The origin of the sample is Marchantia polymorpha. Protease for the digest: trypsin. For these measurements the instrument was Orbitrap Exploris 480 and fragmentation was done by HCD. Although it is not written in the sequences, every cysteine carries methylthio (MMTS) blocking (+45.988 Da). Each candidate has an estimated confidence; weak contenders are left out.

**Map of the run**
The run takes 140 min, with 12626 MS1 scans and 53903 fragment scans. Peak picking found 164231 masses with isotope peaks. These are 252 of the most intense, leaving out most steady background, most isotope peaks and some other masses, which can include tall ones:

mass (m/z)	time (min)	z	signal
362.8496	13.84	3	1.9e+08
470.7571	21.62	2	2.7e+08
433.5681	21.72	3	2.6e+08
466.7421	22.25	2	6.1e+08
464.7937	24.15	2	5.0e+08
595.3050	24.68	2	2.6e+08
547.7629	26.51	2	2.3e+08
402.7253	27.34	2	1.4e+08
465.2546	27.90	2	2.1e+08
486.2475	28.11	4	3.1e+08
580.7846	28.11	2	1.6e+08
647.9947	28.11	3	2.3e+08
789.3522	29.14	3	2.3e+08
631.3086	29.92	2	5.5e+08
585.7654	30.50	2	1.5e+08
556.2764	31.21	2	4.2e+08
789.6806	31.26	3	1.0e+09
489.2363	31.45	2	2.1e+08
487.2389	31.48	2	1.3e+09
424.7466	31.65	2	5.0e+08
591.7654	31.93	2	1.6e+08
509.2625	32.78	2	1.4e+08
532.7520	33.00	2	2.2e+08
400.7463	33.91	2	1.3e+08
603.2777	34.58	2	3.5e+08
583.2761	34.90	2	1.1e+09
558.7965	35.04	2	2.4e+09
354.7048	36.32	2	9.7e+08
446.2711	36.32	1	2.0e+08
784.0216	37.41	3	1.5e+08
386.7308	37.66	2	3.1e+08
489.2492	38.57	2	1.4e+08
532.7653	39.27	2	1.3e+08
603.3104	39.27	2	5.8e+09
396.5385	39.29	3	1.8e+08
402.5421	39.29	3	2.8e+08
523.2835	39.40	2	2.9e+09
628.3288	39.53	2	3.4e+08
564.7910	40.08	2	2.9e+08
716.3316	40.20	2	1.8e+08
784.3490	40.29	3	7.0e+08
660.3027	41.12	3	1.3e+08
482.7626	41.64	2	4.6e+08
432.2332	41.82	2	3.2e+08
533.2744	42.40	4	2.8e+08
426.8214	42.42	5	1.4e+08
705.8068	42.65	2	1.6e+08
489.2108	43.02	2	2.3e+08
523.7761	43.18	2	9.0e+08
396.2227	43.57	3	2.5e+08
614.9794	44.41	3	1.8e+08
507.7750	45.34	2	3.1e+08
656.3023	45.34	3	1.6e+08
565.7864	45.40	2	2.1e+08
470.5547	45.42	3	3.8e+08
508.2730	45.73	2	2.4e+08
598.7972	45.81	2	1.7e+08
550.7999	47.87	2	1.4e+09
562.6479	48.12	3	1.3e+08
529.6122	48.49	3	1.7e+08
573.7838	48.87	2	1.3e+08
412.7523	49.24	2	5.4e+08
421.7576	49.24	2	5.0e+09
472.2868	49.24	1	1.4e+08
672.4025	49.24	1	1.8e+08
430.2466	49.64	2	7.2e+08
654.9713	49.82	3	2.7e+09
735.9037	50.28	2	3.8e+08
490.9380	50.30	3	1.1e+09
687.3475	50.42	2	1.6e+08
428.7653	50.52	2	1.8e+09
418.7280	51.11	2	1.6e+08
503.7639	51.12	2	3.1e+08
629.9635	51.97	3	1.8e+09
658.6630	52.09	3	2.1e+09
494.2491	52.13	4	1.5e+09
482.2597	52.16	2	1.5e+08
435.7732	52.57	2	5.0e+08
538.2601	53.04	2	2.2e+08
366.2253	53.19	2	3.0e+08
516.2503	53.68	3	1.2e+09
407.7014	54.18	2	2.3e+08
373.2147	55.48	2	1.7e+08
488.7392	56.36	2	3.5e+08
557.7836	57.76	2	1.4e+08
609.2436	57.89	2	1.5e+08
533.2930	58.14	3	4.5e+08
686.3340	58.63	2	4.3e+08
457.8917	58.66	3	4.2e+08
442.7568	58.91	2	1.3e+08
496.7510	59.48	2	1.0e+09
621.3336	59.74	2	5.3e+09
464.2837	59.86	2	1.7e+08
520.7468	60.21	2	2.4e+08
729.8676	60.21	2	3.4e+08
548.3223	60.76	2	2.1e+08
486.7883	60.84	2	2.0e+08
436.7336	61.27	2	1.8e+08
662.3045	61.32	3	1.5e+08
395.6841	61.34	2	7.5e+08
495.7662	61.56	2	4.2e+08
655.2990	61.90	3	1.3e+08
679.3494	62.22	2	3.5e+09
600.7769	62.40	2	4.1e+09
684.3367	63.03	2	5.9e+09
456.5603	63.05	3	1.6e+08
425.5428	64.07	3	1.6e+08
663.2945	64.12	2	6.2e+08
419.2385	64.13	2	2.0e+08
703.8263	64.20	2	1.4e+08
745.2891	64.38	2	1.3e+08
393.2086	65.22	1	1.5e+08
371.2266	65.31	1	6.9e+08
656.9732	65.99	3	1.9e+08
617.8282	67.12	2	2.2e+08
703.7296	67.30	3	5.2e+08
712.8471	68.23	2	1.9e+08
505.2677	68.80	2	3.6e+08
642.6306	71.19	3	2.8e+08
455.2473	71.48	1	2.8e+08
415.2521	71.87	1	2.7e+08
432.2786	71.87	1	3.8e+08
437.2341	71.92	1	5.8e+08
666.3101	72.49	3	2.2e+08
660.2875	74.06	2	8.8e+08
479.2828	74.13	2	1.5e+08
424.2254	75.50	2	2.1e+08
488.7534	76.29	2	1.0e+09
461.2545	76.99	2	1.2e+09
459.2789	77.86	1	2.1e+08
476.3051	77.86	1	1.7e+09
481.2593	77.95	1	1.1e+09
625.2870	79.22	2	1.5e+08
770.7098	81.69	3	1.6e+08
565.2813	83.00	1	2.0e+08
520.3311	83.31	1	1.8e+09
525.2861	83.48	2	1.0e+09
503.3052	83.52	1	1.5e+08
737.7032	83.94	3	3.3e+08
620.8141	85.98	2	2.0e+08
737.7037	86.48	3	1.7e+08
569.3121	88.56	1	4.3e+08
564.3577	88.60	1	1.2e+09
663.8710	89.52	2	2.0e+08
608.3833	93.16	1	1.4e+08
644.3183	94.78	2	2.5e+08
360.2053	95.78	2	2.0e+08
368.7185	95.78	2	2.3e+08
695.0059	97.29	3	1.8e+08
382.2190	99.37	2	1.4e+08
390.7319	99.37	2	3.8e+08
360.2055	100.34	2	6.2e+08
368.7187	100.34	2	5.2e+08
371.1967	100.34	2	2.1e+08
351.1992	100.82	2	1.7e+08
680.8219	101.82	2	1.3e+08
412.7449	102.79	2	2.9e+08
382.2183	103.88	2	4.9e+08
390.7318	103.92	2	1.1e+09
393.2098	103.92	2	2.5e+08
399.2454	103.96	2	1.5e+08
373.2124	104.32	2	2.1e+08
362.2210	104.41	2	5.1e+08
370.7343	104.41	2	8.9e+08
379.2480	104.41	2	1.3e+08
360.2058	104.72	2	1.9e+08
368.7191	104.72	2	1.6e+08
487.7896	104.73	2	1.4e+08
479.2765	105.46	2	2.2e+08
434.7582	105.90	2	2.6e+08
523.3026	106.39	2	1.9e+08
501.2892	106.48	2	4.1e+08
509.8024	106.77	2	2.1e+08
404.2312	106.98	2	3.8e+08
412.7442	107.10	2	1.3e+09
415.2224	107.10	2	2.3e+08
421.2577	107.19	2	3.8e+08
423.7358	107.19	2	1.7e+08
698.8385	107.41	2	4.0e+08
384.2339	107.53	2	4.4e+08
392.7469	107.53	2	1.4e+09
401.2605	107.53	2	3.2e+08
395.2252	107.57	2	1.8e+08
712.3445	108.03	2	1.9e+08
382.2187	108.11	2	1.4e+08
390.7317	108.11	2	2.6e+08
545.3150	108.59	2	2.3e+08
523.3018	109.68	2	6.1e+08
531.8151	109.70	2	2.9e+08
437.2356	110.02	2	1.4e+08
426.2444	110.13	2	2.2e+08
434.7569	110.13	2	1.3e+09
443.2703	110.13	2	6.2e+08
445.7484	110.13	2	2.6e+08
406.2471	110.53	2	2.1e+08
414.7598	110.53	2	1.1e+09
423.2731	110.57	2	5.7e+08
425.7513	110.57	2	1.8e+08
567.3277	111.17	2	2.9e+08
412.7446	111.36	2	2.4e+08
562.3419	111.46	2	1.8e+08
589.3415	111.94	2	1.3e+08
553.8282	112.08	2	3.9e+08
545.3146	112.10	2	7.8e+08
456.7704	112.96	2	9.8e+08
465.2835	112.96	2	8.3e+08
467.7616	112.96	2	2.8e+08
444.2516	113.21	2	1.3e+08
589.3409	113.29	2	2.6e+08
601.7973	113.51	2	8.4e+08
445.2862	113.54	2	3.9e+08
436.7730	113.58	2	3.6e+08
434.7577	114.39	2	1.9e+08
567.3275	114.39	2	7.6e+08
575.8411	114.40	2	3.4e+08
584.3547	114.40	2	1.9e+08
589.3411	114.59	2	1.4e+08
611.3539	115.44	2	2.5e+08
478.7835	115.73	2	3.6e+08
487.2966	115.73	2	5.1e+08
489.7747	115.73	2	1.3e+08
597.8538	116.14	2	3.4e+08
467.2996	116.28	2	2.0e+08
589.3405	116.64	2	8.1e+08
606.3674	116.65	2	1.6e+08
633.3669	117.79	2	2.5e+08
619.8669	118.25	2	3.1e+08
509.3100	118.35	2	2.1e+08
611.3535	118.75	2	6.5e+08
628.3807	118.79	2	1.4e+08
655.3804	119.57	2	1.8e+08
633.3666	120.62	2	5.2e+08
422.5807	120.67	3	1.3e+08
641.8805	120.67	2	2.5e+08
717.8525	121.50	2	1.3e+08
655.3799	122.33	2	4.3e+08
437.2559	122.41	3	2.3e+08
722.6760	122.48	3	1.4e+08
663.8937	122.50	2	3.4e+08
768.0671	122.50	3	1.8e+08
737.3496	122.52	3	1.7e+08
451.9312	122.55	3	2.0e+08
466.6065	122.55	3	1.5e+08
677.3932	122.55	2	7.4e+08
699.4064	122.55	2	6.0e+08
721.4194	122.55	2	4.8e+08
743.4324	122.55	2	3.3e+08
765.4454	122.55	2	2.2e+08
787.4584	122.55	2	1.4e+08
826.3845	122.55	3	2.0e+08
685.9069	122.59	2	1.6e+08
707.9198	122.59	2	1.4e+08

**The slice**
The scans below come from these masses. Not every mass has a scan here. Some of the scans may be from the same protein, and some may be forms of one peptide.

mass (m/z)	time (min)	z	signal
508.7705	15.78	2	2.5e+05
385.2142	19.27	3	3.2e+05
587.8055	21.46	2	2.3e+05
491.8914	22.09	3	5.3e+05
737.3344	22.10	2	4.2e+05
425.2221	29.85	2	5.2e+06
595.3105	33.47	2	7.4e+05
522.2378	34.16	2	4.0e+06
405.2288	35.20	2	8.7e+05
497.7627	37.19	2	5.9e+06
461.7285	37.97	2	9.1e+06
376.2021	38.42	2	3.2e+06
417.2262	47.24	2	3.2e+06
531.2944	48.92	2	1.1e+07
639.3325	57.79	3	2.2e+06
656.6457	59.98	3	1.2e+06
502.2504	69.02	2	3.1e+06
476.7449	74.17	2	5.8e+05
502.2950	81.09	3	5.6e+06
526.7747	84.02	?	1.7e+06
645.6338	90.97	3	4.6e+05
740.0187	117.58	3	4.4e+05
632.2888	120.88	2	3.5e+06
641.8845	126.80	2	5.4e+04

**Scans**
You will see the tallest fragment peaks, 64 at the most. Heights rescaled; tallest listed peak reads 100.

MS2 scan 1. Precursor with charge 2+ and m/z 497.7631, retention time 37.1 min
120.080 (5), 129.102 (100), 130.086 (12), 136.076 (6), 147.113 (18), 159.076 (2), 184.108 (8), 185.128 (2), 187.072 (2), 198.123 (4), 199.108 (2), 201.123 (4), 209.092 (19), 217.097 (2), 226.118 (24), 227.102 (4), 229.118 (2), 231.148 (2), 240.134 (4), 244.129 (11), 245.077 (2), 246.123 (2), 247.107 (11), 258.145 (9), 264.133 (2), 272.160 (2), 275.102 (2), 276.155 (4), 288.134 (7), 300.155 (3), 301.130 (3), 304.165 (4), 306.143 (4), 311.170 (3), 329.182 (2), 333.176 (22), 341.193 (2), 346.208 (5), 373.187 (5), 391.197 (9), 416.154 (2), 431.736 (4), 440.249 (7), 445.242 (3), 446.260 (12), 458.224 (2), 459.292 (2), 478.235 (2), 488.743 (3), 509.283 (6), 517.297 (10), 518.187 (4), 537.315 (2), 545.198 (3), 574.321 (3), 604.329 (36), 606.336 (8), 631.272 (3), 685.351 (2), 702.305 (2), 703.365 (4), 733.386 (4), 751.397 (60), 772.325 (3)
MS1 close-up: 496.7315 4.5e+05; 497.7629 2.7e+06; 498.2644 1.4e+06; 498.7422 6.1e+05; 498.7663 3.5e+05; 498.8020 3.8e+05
Fragment assignments: 147.113 = y(1), 276.155 = y(2), 333.176 = y(3), 446.260 = y(4), 517.297 = y(5), 604.329 = y(6), 751.397 = y(7), 440.249 = y(8)^2, 244.129 = b(2), 391.197 = b(3), 129.102 = y(1)-18, 130.086 = y(1)-17, 258.145 = y(2)-18, 733.386 = y(7)-18, 431.736 = y(8)-17^2, 226.118 = b(2)-18, 227.102 = b(2)-17, 373.187 = b(3)-18, 159.076 = internal SA, 185.128 = internal AL, 187.072 = internal GE, 272.160 = internal SAL, 288.134 = internal FSA-18, 300.155 = internal LGE, 306.143 = internal FSA, 329.182 = internal SALG, 120.080 = imm(F)
Best hit: DKFSALGEK (confidence 0.99)

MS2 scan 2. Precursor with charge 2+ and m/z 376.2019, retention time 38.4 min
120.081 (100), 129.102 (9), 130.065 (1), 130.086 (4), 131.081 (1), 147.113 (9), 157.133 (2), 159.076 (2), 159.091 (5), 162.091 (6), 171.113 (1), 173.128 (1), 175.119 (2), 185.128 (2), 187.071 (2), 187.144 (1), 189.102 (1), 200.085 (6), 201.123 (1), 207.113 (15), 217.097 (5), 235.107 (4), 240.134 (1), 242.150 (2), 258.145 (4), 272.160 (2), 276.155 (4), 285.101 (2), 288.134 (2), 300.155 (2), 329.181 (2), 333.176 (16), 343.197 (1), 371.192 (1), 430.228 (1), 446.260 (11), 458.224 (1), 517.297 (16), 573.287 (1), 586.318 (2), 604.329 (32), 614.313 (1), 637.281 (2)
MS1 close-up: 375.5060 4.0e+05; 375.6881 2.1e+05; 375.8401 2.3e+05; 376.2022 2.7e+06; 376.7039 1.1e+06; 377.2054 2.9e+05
Relative to scan 1, this peptide measures about 243.12 Da lighter. Recurring here: that scan's y(1), y(2), y(3), y(4), y(5) and y(6).
Fragment assignments: 147.113 = y(1), 276.155 = y(2), 333.176 = y(3), 446.260 = y(4), 517.297 = y(5), 604.329 = y(6), 235.107 = b(2), 129.102 = y(1)-18, 130.086 = y(1)-17, 258.145 = y(2)-18, 586.318 = y(6)-18, 217.097 = b(2)-18, 288.134 = b(3)-18, 207.113 = a(2), 131.081 = internal SA-28, 157.133 = internal AL-28, 159.076 = internal SA, 171.113 = internal LG, 185.128 = internal AL, 187.071 = internal GE, 242.150 = internal ALG, 272.160 = internal SAL, 300.155 = internal LGE, 329.181 = internal SALG, 371.192 = internal ALGE, 120.081 = imm(F)
Best hit: FSALGEK (confidence 0.99)

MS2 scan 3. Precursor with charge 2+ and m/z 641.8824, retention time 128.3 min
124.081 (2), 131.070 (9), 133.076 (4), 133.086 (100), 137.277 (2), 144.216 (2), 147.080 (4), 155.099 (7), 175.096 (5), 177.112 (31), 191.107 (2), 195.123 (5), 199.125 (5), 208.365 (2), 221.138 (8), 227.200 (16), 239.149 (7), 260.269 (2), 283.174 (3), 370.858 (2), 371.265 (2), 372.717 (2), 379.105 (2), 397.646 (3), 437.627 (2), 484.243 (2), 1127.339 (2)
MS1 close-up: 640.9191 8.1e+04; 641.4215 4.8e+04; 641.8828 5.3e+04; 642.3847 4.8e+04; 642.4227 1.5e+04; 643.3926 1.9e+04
Fragment assignments: none made
Best hit: no confident match

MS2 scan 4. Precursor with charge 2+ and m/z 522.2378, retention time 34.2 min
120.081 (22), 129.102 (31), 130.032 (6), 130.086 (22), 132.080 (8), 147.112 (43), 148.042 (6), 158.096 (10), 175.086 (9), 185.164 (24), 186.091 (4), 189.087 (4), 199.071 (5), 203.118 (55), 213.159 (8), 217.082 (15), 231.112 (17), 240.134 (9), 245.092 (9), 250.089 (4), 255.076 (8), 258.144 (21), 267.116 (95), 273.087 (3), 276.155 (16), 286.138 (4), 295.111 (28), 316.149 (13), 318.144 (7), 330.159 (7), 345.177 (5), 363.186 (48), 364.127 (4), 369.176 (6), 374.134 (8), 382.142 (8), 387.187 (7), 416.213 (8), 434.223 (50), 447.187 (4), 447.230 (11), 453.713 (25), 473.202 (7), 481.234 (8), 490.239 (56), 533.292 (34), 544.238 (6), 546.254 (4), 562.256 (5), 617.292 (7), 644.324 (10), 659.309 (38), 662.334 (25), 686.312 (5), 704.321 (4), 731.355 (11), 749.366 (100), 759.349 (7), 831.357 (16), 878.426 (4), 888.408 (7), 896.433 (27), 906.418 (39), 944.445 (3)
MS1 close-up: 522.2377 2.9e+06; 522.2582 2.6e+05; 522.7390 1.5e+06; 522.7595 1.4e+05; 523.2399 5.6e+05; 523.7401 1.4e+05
Fragment assignments: 147.112 = y(1), 276.155 = y(2), 363.186 = y(3), 434.223 = y(4), 533.292 = y(5), 662.334 = y(6), 749.366 = y(7), 896.433 = y(8), 295.111 = b(2), 382.142 = b(3), 129.102 = y(1)-18, 130.086 = y(1)-17, 258.144 = y(2)-18, 345.177 = y(3)-18, 416.213 = y(4)-18, 644.324 = y(6)-18, 731.355 = y(7)-18, 878.426 = y(8)-18, 231.112 = b(2)-64, 318.144 = b(3)-64, 447.187 = b(4)-64, 546.254 = b(5)-64, 617.292 = b(6)-64, 704.321 = b(7)-64, 267.116 = a(2), 490.239 = p-64^2, 189.087 = internal SE-28, 199.071 = internal SE-18, 217.082 = internal SE, 316.149 = internal SEV, 387.187 = internal SEVA, 120.081 = imm(F)
Best hit: M[Oxidation]FSEVASEK (confidence 0.99)

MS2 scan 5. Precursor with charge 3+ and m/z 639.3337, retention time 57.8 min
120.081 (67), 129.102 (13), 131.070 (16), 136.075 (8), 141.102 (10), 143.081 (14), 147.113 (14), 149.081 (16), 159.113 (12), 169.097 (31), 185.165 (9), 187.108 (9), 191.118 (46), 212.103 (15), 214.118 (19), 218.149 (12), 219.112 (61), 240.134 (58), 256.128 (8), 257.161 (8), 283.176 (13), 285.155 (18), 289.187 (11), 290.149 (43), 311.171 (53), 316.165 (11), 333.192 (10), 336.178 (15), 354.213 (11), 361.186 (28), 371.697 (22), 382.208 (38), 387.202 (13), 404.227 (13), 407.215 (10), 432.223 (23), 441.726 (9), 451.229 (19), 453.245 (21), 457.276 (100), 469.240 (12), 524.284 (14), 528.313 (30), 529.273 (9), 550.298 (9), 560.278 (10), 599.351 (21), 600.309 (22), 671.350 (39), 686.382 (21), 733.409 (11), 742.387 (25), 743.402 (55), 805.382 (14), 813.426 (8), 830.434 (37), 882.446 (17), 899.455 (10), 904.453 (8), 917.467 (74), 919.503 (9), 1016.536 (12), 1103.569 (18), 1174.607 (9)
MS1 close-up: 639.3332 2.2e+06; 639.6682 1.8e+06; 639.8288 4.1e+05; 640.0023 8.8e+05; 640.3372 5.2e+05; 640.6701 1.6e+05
Fragment assignments: 147.113 = y(1), 218.149 = y(2), 289.187 = y(3), 457.276 = y(5), 528.313 = y(6), 599.351 = y(7), 686.382 = y(8), 743.402 = y(9), 830.434 = y(10), 917.467 = y(11), 1016.536 = y(12), 1103.569 = y(13), 1174.607 = y(14), 219.112 = b(2), 290.149 = b(3), 361.186 = b(4), 432.223 = b(5), 529.273 = b(6), 600.309 = b(7), 671.350 = b(8), 742.387 = b(9), 813.426 = b(10), 129.102 = y(1)-18, 899.455 = y(11)-18, 882.446 = b(11)-18, 191.118 = a(2), 333.192 = a(4), 404.227 = a(5), 141.102 = internal AP-28, 143.081 = internal AA, 159.113 = internal SV-28, 169.097 = internal AP, 187.108 = internal SV, 214.118 = internal AAA, 240.134 = internal AAP, 285.155 = internal AAAA, 311.171 = internal AAAP, 382.208 = internal PAAAA, 469.240 = internal PAAAAS, 120.081 = imm(F)
Best hit: FAAAAPAAAASVSSGSAAPAAAK (confidence 0.99)

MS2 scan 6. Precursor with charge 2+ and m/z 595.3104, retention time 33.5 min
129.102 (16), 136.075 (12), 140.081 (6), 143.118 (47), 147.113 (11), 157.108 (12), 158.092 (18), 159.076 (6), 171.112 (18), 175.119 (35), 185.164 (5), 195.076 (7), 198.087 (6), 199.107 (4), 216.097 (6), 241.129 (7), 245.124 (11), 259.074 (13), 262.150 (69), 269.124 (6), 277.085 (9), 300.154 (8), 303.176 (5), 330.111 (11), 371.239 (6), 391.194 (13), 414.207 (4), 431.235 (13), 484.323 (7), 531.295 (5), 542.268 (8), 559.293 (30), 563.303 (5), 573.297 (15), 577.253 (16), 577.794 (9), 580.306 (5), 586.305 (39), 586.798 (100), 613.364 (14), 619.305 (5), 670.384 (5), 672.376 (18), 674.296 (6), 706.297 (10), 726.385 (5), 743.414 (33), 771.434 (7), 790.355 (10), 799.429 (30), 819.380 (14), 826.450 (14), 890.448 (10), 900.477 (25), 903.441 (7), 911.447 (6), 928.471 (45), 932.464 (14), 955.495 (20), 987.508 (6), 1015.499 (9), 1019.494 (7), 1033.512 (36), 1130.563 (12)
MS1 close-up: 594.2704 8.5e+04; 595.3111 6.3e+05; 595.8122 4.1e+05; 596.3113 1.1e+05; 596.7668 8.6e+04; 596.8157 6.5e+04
Fragment assignments: none made
Best hit: unidentified

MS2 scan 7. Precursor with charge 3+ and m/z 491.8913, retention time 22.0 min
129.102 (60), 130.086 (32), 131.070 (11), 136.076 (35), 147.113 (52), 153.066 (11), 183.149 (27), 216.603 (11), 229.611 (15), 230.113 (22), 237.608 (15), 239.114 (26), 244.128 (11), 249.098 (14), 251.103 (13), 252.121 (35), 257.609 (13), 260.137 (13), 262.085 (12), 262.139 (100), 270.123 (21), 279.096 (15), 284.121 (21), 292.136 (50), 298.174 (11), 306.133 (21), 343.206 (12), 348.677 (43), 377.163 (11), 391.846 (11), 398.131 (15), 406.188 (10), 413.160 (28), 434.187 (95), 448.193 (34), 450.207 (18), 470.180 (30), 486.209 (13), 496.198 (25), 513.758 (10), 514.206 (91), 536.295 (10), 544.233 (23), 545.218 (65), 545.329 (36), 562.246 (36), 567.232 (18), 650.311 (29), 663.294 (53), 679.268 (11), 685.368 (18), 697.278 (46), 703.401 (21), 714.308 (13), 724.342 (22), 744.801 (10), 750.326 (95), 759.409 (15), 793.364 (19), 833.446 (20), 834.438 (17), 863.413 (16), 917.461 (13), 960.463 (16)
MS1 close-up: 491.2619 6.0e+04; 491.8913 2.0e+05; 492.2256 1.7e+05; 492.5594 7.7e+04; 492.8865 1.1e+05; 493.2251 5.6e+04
Fragment assignments: 147.113 = y(1), 262.139 = y(2), 377.163 = y(3), 434.187 = y(4), 562.246 = y(5), 663.294 = y(6), 750.326 = y(7), 863.413 = y(8), 960.463 = y(9), 413.160 = b(3), 514.206 = b(4), 257.609 = b(4)^2, 306.133 = b(5)^2, 724.342 = b(6), 406.188 = b(7)^2, 129.102 = y(1)-18, 130.086 = y(1)-17, 244.128 = y(2)-18, 544.233 = y(5)-18, 545.218 = y(5)-17, 450.207 = b(4)-64, 496.198 = b(4)-18, 793.364 = b(7)-18, 486.209 = a(4), 230.113 = internal TQ, 239.114 = internal HT, 298.174 = internal PLS
Best hit: M[Oxidation]QHTPLSTQGDDK (confidence 0.99)

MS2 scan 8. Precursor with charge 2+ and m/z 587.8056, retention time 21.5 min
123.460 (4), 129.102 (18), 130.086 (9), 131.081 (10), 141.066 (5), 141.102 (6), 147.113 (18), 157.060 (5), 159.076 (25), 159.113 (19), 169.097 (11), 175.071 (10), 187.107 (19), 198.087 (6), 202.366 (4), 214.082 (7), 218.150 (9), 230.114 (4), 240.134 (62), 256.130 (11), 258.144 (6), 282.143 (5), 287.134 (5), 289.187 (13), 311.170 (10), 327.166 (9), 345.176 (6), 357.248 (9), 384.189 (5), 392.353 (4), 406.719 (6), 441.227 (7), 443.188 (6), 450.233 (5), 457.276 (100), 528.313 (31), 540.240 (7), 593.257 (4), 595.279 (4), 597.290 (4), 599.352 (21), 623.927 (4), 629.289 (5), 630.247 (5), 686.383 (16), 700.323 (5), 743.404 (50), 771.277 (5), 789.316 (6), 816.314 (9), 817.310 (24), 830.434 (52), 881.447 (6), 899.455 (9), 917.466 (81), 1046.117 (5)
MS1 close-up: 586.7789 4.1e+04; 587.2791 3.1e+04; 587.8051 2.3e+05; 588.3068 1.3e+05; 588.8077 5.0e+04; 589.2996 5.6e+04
Compared with scan 5, the neutral mass is about 741.38 Da lighter. Recurring here: scan 5's y(3), y(5), y(6), y(7), y(8), y(9), y(10) and y(11).
Fragment assignments: 147.113 = y(1), 218.150 = y(2), 289.187 = y(3), 457.276 = y(5), 528.313 = y(6), 599.352 = y(7), 686.383 = y(8), 743.404 = y(9), 830.434 = y(10), 917.466 = y(11), 159.076 = b(2), 258.144 = b(3), 345.176 = b(4), 129.102 = y(1)-18, 130.086 = y(1)-17, 406.719 = y(10)-18^2, 899.455 = y(11)-18, 450.233 = y(11)-18^2, 141.066 = b(2)-18, 240.134 = b(3)-18, 327.166 = b(4)-18, 629.289 = b(8)-18, 700.323 = b(9)-18, 131.081 = a(2), 141.102 = internal AP-28, 157.060 = internal SS-18, 159.113 = internal SV-28, 169.097 = internal AP, 175.071 = internal SS, 187.107 = internal SV, 230.114 = internal SAA, 287.134 = internal GSAA, 311.170 = internal AAPA
Best hit: ASVSSGSAAPAAAK (confidence 0.99)

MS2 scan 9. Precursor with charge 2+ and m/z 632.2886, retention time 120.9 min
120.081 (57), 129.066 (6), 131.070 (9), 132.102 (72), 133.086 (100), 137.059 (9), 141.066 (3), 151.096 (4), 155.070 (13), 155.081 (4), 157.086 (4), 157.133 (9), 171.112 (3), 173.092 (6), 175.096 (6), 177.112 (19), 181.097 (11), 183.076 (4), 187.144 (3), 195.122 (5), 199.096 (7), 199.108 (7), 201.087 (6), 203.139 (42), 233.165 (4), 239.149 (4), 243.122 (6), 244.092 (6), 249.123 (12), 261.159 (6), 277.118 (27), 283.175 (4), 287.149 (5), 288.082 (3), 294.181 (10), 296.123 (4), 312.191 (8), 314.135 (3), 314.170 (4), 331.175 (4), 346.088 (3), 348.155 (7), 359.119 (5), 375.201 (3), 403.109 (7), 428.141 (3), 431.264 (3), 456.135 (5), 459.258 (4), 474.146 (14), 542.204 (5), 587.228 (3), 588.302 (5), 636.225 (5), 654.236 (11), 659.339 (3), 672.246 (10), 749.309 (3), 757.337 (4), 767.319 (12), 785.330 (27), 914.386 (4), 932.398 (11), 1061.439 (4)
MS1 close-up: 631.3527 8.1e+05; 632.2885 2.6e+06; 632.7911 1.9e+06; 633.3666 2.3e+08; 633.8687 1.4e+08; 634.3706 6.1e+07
Fragment assignments: 132.102 = y(1), 203.139 = y(2), 129.066 = b(2), 244.092 = b(3), 359.119 = b(4), 474.146 = b(5), 672.246 = b(7), 785.330 = b(8), 932.398 = b(9), 1061.439 = b(10), 314.170 = y(3)-18, 456.135 = b(5)-18, 654.236 = b(7)-18, 767.319 = b(8)-18, 914.386 = b(9)-18, 757.337 = a(8), 171.112 = internal PT-28, 173.092 = internal EA-28, 181.097 = internal PT-18, 183.076 = internal EA-18, 199.108 = internal PT, 201.087 = internal EA, 233.165 = internal LF-28, 249.123 = internal FE-28, 261.159 = internal LF, 277.118 = internal FE, 288.082 = internal GDD, 294.181 = internal PTL-18, 296.123 = internal DPT-18, 312.191 = internal PTL, 314.135 = internal DPT, 346.088 = internal DDD, 348.155 = internal FEA, 403.109 = internal GDDD, 459.258 = internal PTLF, 588.302 = internal PTLFE, 659.339 = internal PTLFEA, 120.081 = imm(F)
Best hit: AGDDDPTLFEAL (confidence 0.99)

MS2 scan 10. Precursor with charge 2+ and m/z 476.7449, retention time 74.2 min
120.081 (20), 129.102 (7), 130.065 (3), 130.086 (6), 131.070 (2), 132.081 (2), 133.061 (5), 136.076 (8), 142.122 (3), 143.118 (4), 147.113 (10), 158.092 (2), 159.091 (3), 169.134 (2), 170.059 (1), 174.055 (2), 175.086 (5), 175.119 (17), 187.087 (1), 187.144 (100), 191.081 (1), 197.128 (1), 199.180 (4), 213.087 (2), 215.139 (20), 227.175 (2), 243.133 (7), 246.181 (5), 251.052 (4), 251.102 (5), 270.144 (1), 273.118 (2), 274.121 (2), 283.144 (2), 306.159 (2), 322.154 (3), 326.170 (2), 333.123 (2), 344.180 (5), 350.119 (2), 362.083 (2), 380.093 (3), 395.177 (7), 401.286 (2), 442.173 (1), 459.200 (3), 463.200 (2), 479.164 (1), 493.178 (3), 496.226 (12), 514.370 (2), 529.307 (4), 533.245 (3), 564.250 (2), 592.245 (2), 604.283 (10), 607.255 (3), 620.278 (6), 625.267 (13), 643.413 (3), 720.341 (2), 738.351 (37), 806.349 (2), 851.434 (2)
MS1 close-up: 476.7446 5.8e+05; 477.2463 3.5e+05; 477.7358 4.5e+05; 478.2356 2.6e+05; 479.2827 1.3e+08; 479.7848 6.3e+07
Fragment assignments: 147.113 = y(1), 246.181 = y(2), 395.177 = y(3), 496.226 = y(4), 625.267 = y(5), 738.351 = y(6), 851.434 = y(7), 215.139 = b(2), 129.102 = y(1)-18, 130.086 = y(1)-17, 607.255 = y(5)-18, 720.341 = y(6)-18, 197.128 = b(2)-18, 187.144 = a(2), 199.180 = internal LL-28, 227.175 = internal LL, 243.133 = internal LE, 251.052 = internal TC, 326.170 = internal LET-18, 344.180 = internal LET, 350.119 = internal TCV, 362.083 = internal ETC-18, 380.093 = internal ETC, 479.164 = internal ETCV, 493.178 = internal LETC
Best hit: TLLETCVK (confidence 0.99)

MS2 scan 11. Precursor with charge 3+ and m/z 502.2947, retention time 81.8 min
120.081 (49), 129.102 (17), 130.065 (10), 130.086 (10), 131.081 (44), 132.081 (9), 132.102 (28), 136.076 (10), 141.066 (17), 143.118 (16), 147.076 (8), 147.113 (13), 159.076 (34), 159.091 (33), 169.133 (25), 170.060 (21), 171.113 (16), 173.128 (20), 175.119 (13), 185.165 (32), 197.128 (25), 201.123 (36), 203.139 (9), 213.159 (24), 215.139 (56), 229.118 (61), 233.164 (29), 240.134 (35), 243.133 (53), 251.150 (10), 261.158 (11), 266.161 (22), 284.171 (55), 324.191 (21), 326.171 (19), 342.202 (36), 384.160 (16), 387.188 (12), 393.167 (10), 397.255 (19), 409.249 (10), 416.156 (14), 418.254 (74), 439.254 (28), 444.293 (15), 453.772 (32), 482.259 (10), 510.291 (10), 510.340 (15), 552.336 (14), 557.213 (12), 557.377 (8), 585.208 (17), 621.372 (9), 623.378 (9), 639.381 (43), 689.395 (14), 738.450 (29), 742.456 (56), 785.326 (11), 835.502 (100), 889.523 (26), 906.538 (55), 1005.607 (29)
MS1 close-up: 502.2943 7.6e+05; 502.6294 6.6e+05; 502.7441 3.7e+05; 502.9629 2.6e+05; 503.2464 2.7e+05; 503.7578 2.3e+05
Fragment assignments: 147.113 = y(1), 284.171 = y(2), 397.255 = y(3), 510.340 = y(4), 639.381 = y(5), 738.450 = y(6), 835.502 = y(7), 418.254 = y(7)^2, 906.538 = y(8), 453.772 = y(8)^2, 1005.607 = y(9), 159.076 = b(2), 387.188 = b(4), 129.102 = y(1)-18, 130.086 = y(1)-17, 266.161 = y(2)-18, 621.372 = y(5)-18, 409.249 = y(7)-18^2, 141.066 = b(2)-18, 240.134 = b(3)-18, 482.259 = b(5)-18, 131.081 = a(2), 143.118 = internal VA-28, 169.133 = internal PV-28, 171.113 = internal VA, 173.128 = internal TV-28, 185.165 = internal IV-28, 197.128 = internal PV, 201.123 = internal TV, 213.159 = internal IV, 215.139 = internal EI-28, 229.118 = internal VE, 243.133 = internal EI, 251.150 = internal IH, 324.191 = internal VEI-18, 326.171 = internal PVE, 342.202 = internal VEI, 439.254 = internal PVEL, 552.336 = internal PVELI, 689.395 = internal PVELIH
Best hit: GTVEIVAPVELIHK (confidence 0.99)

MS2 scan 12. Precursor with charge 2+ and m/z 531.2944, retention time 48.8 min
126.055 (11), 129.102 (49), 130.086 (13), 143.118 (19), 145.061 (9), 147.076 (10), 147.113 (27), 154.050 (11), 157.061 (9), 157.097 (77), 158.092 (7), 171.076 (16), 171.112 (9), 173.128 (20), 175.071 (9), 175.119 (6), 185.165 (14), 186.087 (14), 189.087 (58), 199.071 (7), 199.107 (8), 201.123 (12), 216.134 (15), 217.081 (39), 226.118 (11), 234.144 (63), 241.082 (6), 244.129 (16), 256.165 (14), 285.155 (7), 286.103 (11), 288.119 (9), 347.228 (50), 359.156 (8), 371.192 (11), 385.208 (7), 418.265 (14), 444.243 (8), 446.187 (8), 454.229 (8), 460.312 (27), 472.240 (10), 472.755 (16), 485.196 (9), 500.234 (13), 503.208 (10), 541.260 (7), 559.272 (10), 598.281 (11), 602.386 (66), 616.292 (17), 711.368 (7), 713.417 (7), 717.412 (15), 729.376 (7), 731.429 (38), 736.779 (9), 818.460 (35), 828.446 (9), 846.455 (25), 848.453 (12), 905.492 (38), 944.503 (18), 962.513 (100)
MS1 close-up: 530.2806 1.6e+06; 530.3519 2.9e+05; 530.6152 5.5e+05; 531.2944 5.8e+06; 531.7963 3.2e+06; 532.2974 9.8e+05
Fragment assignments: 147.113 = y(1), 234.144 = y(2), 347.228 = y(3), 460.312 = y(4), 602.386 = y(6), 731.429 = y(7), 818.460 = y(8), 905.492 = y(9), 962.513 = y(10), 157.097 = b(2), 244.129 = b(3), 828.446 = b(9), 130.086 = y(1)-17, 713.417 = y(7)-18, 444.243 = y(9)-18^2, 944.503 = y(10)-18, 472.755 = y(10)-18^2, 226.118 = b(3)-18, 129.102 = a(2), 216.134 = a(3), 145.061 = internal GS, 147.076 = internal SS-28, 157.061 = internal SS-18, 173.128 = internal LS-28, 175.071 = internal SS, 189.087 = internal SE-28, 199.071 = internal SE-18, 201.123 = internal LS, 217.081 = internal SE, 256.165 = internal AAL, 288.119 = internal SEA, 359.156 = internal SEAA, 385.208 = internal EAAL
Best hit: VGSSEAALLSK (confidence 0.99)

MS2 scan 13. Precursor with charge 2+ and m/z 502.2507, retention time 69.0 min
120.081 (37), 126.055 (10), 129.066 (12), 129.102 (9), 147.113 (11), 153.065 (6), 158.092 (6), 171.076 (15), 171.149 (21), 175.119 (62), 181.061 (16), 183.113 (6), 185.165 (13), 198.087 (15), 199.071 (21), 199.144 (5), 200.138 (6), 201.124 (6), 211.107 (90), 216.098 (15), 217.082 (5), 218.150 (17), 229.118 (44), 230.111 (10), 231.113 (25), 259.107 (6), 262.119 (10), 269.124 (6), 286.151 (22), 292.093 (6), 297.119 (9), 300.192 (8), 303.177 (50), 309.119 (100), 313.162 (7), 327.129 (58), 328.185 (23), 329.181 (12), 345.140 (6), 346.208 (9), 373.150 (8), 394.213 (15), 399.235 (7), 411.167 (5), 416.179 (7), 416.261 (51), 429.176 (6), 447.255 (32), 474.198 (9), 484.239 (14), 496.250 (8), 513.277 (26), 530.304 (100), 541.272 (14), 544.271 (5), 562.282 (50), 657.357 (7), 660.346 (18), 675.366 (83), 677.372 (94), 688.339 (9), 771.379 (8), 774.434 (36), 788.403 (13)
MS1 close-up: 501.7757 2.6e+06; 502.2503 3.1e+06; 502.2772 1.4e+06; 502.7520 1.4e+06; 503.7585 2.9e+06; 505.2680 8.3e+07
Fragment assignments: 175.119 = y(1), 303.177 = y(2), 416.261 = y(3), 530.304 = y(4), 677.372 = y(5), 199.071 = b(2), 327.129 = b(3), 474.198 = b(4), 158.092 = y(1)-17, 286.151 = y(2)-17, 399.235 = y(3)-17, 513.277 = y(4)-17, 660.346 = y(5)-17, 788.403 = y(6)-17, 181.061 = b(2)-18, 309.119 = b(3)-18, 171.076 = a(2), 198.087 = internal SQ-18, 216.098 = internal SQ, 262.119 = internal FN, 120.081 = imm(F)
Best hit: [Gln->pyro-Glu]-QSQFNLQR (confidence 0.99)

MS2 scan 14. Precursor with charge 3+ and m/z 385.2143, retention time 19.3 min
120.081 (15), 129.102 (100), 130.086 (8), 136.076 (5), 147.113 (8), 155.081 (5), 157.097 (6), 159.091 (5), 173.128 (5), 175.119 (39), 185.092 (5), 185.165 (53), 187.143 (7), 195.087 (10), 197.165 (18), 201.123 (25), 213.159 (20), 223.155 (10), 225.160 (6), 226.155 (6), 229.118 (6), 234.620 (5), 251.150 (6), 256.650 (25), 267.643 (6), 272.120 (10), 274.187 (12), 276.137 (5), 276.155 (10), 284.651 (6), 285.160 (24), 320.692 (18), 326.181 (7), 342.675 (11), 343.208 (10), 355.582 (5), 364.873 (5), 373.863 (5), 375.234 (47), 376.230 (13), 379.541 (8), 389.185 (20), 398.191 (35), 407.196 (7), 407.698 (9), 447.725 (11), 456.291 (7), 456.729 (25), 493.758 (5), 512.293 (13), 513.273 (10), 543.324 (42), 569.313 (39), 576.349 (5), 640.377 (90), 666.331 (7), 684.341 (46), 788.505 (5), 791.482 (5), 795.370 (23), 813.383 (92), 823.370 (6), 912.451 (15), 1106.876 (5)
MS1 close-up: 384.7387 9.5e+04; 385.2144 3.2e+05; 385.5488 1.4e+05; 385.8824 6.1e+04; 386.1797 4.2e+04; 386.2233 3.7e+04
Fragment assignments: 175.119 = y(1), 274.187 = y(2), 375.234 = y(3), 512.293 = y(4), 256.650 = y(4)^2, 569.313 = y(5), 285.160 = y(5)^2, 684.341 = y(6), 342.675 = y(6)^2, 813.383 = y(7), 407.196 = y(7)^2, 912.451 = y(8), 456.729 = y(8)^2, 513.273 = y(9)^2, 276.155 = y(5)-18^2, 666.331 = y(6)-18, 795.370 = y(7)-18, 398.191 = y(7)-18^2, 447.725 = y(8)-18^2, 225.160 = b(2)-17, 284.651 = b(5)-17^2, 379.541 = p-17^3, 173.128 = internal TV-28, 185.165 = internal LV-28, 195.087 = internal GH, 201.123 = internal TV, 213.159 = internal LV, 229.118 = internal VE
Best hit: KLVEDGHTVR (confidence 0.99)

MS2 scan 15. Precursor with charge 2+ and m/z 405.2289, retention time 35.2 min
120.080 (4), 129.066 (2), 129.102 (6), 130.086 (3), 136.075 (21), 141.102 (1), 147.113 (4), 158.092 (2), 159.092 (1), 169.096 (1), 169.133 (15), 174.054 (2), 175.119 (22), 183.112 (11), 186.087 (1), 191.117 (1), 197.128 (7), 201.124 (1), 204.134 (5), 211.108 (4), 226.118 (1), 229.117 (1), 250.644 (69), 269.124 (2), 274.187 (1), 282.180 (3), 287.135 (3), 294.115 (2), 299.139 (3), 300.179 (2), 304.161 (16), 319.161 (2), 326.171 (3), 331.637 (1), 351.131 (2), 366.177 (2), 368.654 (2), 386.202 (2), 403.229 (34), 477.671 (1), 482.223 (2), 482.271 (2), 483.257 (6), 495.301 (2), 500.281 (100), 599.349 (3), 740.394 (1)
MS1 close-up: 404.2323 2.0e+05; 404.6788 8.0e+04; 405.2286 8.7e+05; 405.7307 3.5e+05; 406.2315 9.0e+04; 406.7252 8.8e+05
Fragment assignments: none made
Best hit: no reliable match

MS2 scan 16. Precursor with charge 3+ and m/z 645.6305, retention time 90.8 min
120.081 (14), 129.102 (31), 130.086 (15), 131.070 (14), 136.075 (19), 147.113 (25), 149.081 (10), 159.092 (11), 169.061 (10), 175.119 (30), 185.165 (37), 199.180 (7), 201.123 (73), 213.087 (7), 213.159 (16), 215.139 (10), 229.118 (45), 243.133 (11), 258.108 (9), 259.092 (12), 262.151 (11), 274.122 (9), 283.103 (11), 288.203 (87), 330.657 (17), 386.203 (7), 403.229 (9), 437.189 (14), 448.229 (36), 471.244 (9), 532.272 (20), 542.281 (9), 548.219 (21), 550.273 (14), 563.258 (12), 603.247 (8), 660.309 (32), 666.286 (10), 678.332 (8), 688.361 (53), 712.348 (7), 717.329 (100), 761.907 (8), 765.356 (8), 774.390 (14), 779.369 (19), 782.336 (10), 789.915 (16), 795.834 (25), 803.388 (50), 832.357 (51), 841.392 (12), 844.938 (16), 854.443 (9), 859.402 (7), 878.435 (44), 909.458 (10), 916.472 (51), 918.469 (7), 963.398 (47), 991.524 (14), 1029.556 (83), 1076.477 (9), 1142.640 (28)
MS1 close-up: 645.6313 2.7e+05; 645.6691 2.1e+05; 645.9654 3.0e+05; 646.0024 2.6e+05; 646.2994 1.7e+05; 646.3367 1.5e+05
Fragment assignments: 175.119 = y(1), 262.151 = y(2), 448.229 = y(3), 563.258 = y(4), 660.309 = y(5), 330.657 = y(5)^2, 717.329 = y(6), 832.357 = y(7), 963.398 = y(8), 1076.477 = y(9), 213.159 = b(2), 471.244 = b(4), 542.281 = b(5), 859.402 = b(8), 712.348 = b(7)-18, 841.392 = b(8)-18, 185.165 = a(2), 159.092 = imm(W)
Best hit: IVEEATSEIMDGPDWSR (confidence 0.99)
Likely interfering peptide: VEQGGANHILLDGVEDLR [z=3] - 229.118 = b(2), 288.203 = y(2), 403.229 = y(3), 532.272 = y(4), 688.361 = y(6), 803.388 = y(7), 916.472 = y(8), 1029.556 = y(9), 1142.640 = y(10)

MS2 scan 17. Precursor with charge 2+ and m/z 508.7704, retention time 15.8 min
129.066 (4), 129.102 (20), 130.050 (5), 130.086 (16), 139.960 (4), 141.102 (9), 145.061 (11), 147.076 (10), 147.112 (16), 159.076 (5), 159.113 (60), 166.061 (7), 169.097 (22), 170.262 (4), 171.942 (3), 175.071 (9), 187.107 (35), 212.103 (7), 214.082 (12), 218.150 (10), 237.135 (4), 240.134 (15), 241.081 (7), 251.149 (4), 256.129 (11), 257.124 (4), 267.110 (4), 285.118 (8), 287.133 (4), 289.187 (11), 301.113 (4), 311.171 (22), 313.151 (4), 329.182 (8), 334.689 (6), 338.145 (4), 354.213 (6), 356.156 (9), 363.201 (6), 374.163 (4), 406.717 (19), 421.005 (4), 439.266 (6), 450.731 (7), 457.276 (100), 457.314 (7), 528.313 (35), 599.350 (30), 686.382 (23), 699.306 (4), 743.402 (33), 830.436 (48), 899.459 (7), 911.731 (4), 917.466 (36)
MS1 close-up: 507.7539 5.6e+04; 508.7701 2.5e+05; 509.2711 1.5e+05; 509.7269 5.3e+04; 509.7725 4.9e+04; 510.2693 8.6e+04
Against scan 8, the neutral mass is about 158.07 Da lighter. Recurring here: scan 8's y(3), y(5), y(6), y(7), y(8), y(9), y(10) and y(11). Moved by the same mass: that scan's b(4) to 187.107 (b(2) here).
Fragment assignments: 147.112 = y(1), 218.150 = y(2), 289.187 = y(3), 457.276 = y(5), 528.313 = y(6), 599.350 = y(7), 686.382 = y(8), 743.402 = y(9), 830.436 = y(10), 917.466 = y(11), 187.107 = b(2), 129.102 = y(1)-18, 130.086 = y(1)-17, 334.689 = y(8)-18^2, 363.201 = y(9)-18^2, 406.717 = y(10)-18^2, 899.459 = y(11)-18, 169.097 = b(2)-18, 256.129 = b(3)-18, 313.151 = b(4)-18, 159.113 = a(2), 145.061 = internal SG, 147.076 = internal SS-28, 159.076 = internal SA, 175.071 = internal SS, 240.134 = internal AAP, 287.133 = internal GSAA, 311.171 = internal AAPA
Best hit: VSSGSAAPAAAK (confidence 0.99)

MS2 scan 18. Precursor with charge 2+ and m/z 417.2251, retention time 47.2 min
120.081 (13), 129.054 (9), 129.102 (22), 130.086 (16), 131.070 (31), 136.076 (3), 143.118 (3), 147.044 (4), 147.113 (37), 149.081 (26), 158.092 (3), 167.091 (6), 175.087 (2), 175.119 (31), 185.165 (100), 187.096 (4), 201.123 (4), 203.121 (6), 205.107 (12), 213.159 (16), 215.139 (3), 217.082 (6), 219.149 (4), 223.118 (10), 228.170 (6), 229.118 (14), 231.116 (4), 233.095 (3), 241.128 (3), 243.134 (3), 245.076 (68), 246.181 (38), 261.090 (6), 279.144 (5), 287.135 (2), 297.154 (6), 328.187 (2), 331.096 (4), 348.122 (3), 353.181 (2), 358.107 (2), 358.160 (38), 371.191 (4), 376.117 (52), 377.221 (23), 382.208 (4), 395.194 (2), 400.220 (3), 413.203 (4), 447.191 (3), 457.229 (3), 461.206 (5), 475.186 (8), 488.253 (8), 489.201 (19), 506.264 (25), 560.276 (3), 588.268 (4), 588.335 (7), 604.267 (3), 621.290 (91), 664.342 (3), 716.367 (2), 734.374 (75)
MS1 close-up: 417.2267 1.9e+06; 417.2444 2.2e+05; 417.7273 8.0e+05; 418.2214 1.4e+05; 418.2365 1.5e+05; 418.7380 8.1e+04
Fragment assignments: 147.113 = y(1), 246.181 = y(2), 377.221 = y(3), 506.264 = y(4), 621.290 = y(5), 734.374 = y(6), 213.159 = b(2), 328.187 = b(3), 457.229 = b(4), 588.268 = b(5), 129.102 = y(1)-18, 130.086 = y(1)-17, 228.170 = y(2)-18, 488.253 = y(4)-18, 604.267 = y(5)-17, 716.367 = y(6)-18, 185.165 = a(2), 560.276 = a(5), 201.123 = internal LD-28, 203.121 = internal MV-28, 217.082 = internal DE-28, 229.118 = internal LD, 231.116 = internal MV, 233.095 = internal EM-28, 245.076 = internal DE, 261.090 = internal EM, 358.107 = internal DEM-18, 358.160 = internal LDE, 376.117 = internal DEM, 475.186 = internal DEMV, 489.201 = internal LDEM
Best hit: VLDEMVK (confidence 0.99)

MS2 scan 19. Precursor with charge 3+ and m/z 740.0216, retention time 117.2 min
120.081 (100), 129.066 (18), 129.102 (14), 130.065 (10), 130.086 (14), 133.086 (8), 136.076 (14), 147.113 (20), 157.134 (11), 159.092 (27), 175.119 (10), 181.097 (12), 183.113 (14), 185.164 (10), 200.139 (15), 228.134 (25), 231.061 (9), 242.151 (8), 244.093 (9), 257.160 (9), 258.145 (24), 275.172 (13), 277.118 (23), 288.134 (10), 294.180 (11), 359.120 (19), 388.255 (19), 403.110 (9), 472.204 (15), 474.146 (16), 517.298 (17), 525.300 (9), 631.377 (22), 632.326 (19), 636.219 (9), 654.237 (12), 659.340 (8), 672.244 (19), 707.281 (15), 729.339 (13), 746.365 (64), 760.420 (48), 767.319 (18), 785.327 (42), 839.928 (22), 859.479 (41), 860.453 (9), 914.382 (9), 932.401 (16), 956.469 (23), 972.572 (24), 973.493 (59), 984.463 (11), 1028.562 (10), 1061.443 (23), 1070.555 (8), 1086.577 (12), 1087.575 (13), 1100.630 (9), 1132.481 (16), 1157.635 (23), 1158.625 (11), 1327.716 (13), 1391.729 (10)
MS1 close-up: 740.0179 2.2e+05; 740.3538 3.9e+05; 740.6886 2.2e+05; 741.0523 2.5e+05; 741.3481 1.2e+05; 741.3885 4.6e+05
Compared with scan 9, the neutral mass is about 954.48 Da heavier. Recurring here: scan 9's b(2), b(3), b(4), b(5), b(7), b(8), b(9) and b(10). Shifted by that mass: scan 9's y(1) to 1086.577 (y(9) here).
Fragment assignments: 147.113 = y(1), 275.172 = y(2), 388.255 = y(3), 517.298 = y(4), 632.326 = y(5), 746.365 = y(6), 973.493 = y(8), 1086.577 = y(9), 129.066 = b(2), 244.093 = b(3), 359.120 = b(4), 474.146 = b(5), 672.244 = b(7), 785.327 = b(8), 932.401 = b(9), 1061.443 = b(10), 1132.481 = b(11), 129.102 = y(1)-18, 130.086 = y(1)-17, 257.160 = y(2)-18, 258.145 = y(2)-17, 729.339 = y(6)-17, 956.469 = y(8)-17, 654.237 = b(7)-18, 767.319 = b(8)-18, 914.382 = b(9)-18, 200.139 = internal LN-28, 228.134 = internal LN, 231.061 = internal DD, 242.151 = internal LQ, 277.118 = internal FE, 403.110 = internal GDDD, 472.204 = internal LNDE, 659.340 = internal PTLFEA, 120.081 = imm(F), 1087.575 = y(9) M+1
Best hit: AGDDDPTLFEALNLNDELQK (confidence 0.99)

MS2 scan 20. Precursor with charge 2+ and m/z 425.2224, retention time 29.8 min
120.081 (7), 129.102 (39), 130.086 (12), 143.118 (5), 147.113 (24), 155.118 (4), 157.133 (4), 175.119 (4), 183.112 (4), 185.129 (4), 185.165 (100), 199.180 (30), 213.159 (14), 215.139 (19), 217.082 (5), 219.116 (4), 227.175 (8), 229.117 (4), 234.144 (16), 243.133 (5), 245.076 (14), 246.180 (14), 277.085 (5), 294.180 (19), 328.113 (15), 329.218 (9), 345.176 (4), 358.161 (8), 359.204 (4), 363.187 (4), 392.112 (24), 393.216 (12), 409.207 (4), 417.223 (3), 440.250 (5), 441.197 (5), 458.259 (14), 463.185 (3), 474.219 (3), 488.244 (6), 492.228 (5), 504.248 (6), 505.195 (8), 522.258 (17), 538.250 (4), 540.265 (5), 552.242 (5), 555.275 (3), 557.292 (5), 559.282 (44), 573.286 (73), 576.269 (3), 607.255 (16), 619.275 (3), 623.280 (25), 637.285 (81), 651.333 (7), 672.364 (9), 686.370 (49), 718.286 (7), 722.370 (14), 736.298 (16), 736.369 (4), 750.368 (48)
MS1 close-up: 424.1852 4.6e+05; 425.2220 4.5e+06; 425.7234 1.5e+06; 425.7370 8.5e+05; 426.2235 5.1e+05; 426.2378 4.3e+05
Relative to scan 18, this peptide measures about 15.99 Da heavier. Recurring here: that scan's b(2), y(1) and y(2). Shifted by that mass: scan 18's y(3) to 393.216, y(4) to 522.258, y(5) to 637.285, y(6) to 750.368.
Fragment assignments: 147.113 = y(1), 246.180 = y(2), 393.216 = y(3), 522.258 = y(4), 637.285 = y(5), 750.368 = y(6), 213.159 = b(2), 129.102 = y(1)-18, 130.086 = y(1)-17, 329.218 = y(3)-64, 458.259 = y(4)-64, 504.248 = y(4)-18, 573.286 = y(5)-64, 619.275 = y(5)-18, 686.370 = y(6)-64, 540.265 = b(5)-64, 185.165 = a(2), 358.161 = internal LDE, 392.112 = internal DEM[Oxidation], 505.195 = internal LDEM[Oxidation]
Best hit: VLDEM[Oxidation]VK (confidence 0.99)
Likely interfering peptide: KALEDFK [z=2] - 294.180 = y(2), 409.207 = y(3), 538.250 = y(4), 557.292 = b(5), 651.333 = y(5), 722.370 = y(6)

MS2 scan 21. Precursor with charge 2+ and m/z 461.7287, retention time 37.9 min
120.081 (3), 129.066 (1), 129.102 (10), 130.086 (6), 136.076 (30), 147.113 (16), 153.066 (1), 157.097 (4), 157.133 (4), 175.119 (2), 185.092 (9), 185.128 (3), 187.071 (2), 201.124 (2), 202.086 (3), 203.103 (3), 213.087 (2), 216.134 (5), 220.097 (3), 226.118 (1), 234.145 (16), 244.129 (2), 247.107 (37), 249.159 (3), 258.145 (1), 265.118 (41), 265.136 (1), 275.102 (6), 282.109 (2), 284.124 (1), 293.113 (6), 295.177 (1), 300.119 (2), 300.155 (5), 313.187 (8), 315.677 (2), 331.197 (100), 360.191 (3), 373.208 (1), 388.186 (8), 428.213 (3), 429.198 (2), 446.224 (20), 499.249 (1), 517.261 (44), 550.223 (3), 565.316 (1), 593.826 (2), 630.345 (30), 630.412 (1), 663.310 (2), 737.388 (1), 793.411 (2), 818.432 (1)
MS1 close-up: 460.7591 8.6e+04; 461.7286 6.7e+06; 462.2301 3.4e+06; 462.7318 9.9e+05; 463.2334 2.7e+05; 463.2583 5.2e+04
Fragment assignments: 147.113 = y(1), 234.145 = y(2), 331.197 = y(3), 446.224 = y(4), 517.261 = y(5), 630.345 = y(6), 315.677 = y(6)^2, 793.411 = y(7), 293.113 = b(2), 129.102 = y(1)-18, 130.086 = y(1)-17, 216.134 = y(2)-18, 313.187 = y(3)-18, 428.213 = y(4)-18, 429.198 = y(4)-17, 499.249 = y(5)-18, 275.102 = b(2)-18, 388.186 = b(3)-18, 265.118 = a(2), 157.097 = internal PS-28, 157.133 = internal LA-28, 185.092 = internal PS, 185.128 = internal LA, 187.071 = internal AD, 213.087 = internal DP, 282.109 = internal DPS-18, 284.124 = internal ADP, 300.119 = internal DPS, 300.155 = internal LAD, 136.076 = imm(Y)
Best hit: EYLADPSK (confidence 0.99)

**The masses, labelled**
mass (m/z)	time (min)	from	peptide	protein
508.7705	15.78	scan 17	VSSGSAAPAAAK	60S acidic ribosomal protein P0 (A0AAF6AM25)
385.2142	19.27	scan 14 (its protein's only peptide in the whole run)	KLVEDGHTVR	DUF1731 domain-containing protein (A0A176WIY7) (rests on one peptide)
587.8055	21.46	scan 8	ASVSSGSAAPAAAK	60S acidic ribosomal protein P0 (A0AAF6AM25)
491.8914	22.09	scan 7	M[Oxidation]QHTPLSTQGDDK	VHS domain-containing protein (A0A176W539)
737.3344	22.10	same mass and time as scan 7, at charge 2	M[Oxidation]QHTPLSTQGDDK	VHS domain-containing protein (A0A176W539)
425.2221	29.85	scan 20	VLDEM[Oxidation]VK	VHS domain-containing protein (A0A176W539)
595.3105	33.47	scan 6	not assigned	-
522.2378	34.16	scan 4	M[Oxidation]FSEVASEK	VHS domain-containing protein (A0A176W539)
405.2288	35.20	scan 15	not assigned	-
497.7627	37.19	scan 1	DKFSALGEK	VHS domain-containing protein (A0A176W539)
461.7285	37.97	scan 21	EYLADPSK	60S acidic ribosomal protein P0 (A0AAF6AM25)
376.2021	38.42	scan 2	FSALGEK	VHS domain-containing protein (A0A176W539)
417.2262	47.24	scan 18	VLDEMVK	VHS domain-containing protein (A0A176W539)
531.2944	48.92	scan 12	VGSSEAALLSK	60S acidic ribosomal protein P0 (A0AAF6AM25)
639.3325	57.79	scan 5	FAAAAPAAAASVSSGSAAPAAAK	60S acidic ribosomal protein P0 (A0AAF6AM25)
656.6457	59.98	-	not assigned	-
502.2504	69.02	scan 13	[Gln->pyro-Glu]-QSQFNLQR	VHS domain-containing protein (A0A176W539)
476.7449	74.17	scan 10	TLLETCVK	VHS domain-containing protein (A0A176W539)
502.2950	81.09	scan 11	GTVEIVAPVELIHK	60S acidic ribosomal protein P0 (A0AAF6AM25)
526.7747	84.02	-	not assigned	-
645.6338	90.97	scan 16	IVEEATSEIMDGPDWSR	VHS domain-containing protein (A0A176W539)
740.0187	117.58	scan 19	AGDDDPTLFEALNLNDELQK	VHS domain-containing protein (A0A176W539)
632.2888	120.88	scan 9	AGDDDPTLFEAL	VHS domain-containing protein (A0A176W539)
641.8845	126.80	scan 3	not assigned	-

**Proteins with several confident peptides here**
- Scans 1, 2, 4, 7, 9, 10, 13, 16, 18, 19 and 20: 10 peptides of VHS domain-containing protein (AXG93_638s1330, A0A176W539). These scans cover residues 213-221, 257-273, 312-319, 324-339, 485-492, 497-516 and 584-596 of its 614 residues.
- Scans 5, 8, 11, 12, 17 and 21: 6 peptides of 60S acidic ribosomal protein P0 (Mp_1g06170, A0AAF6AM25). These scans cover residues 153-166, 170-180 and 270-300 of its 322 residues.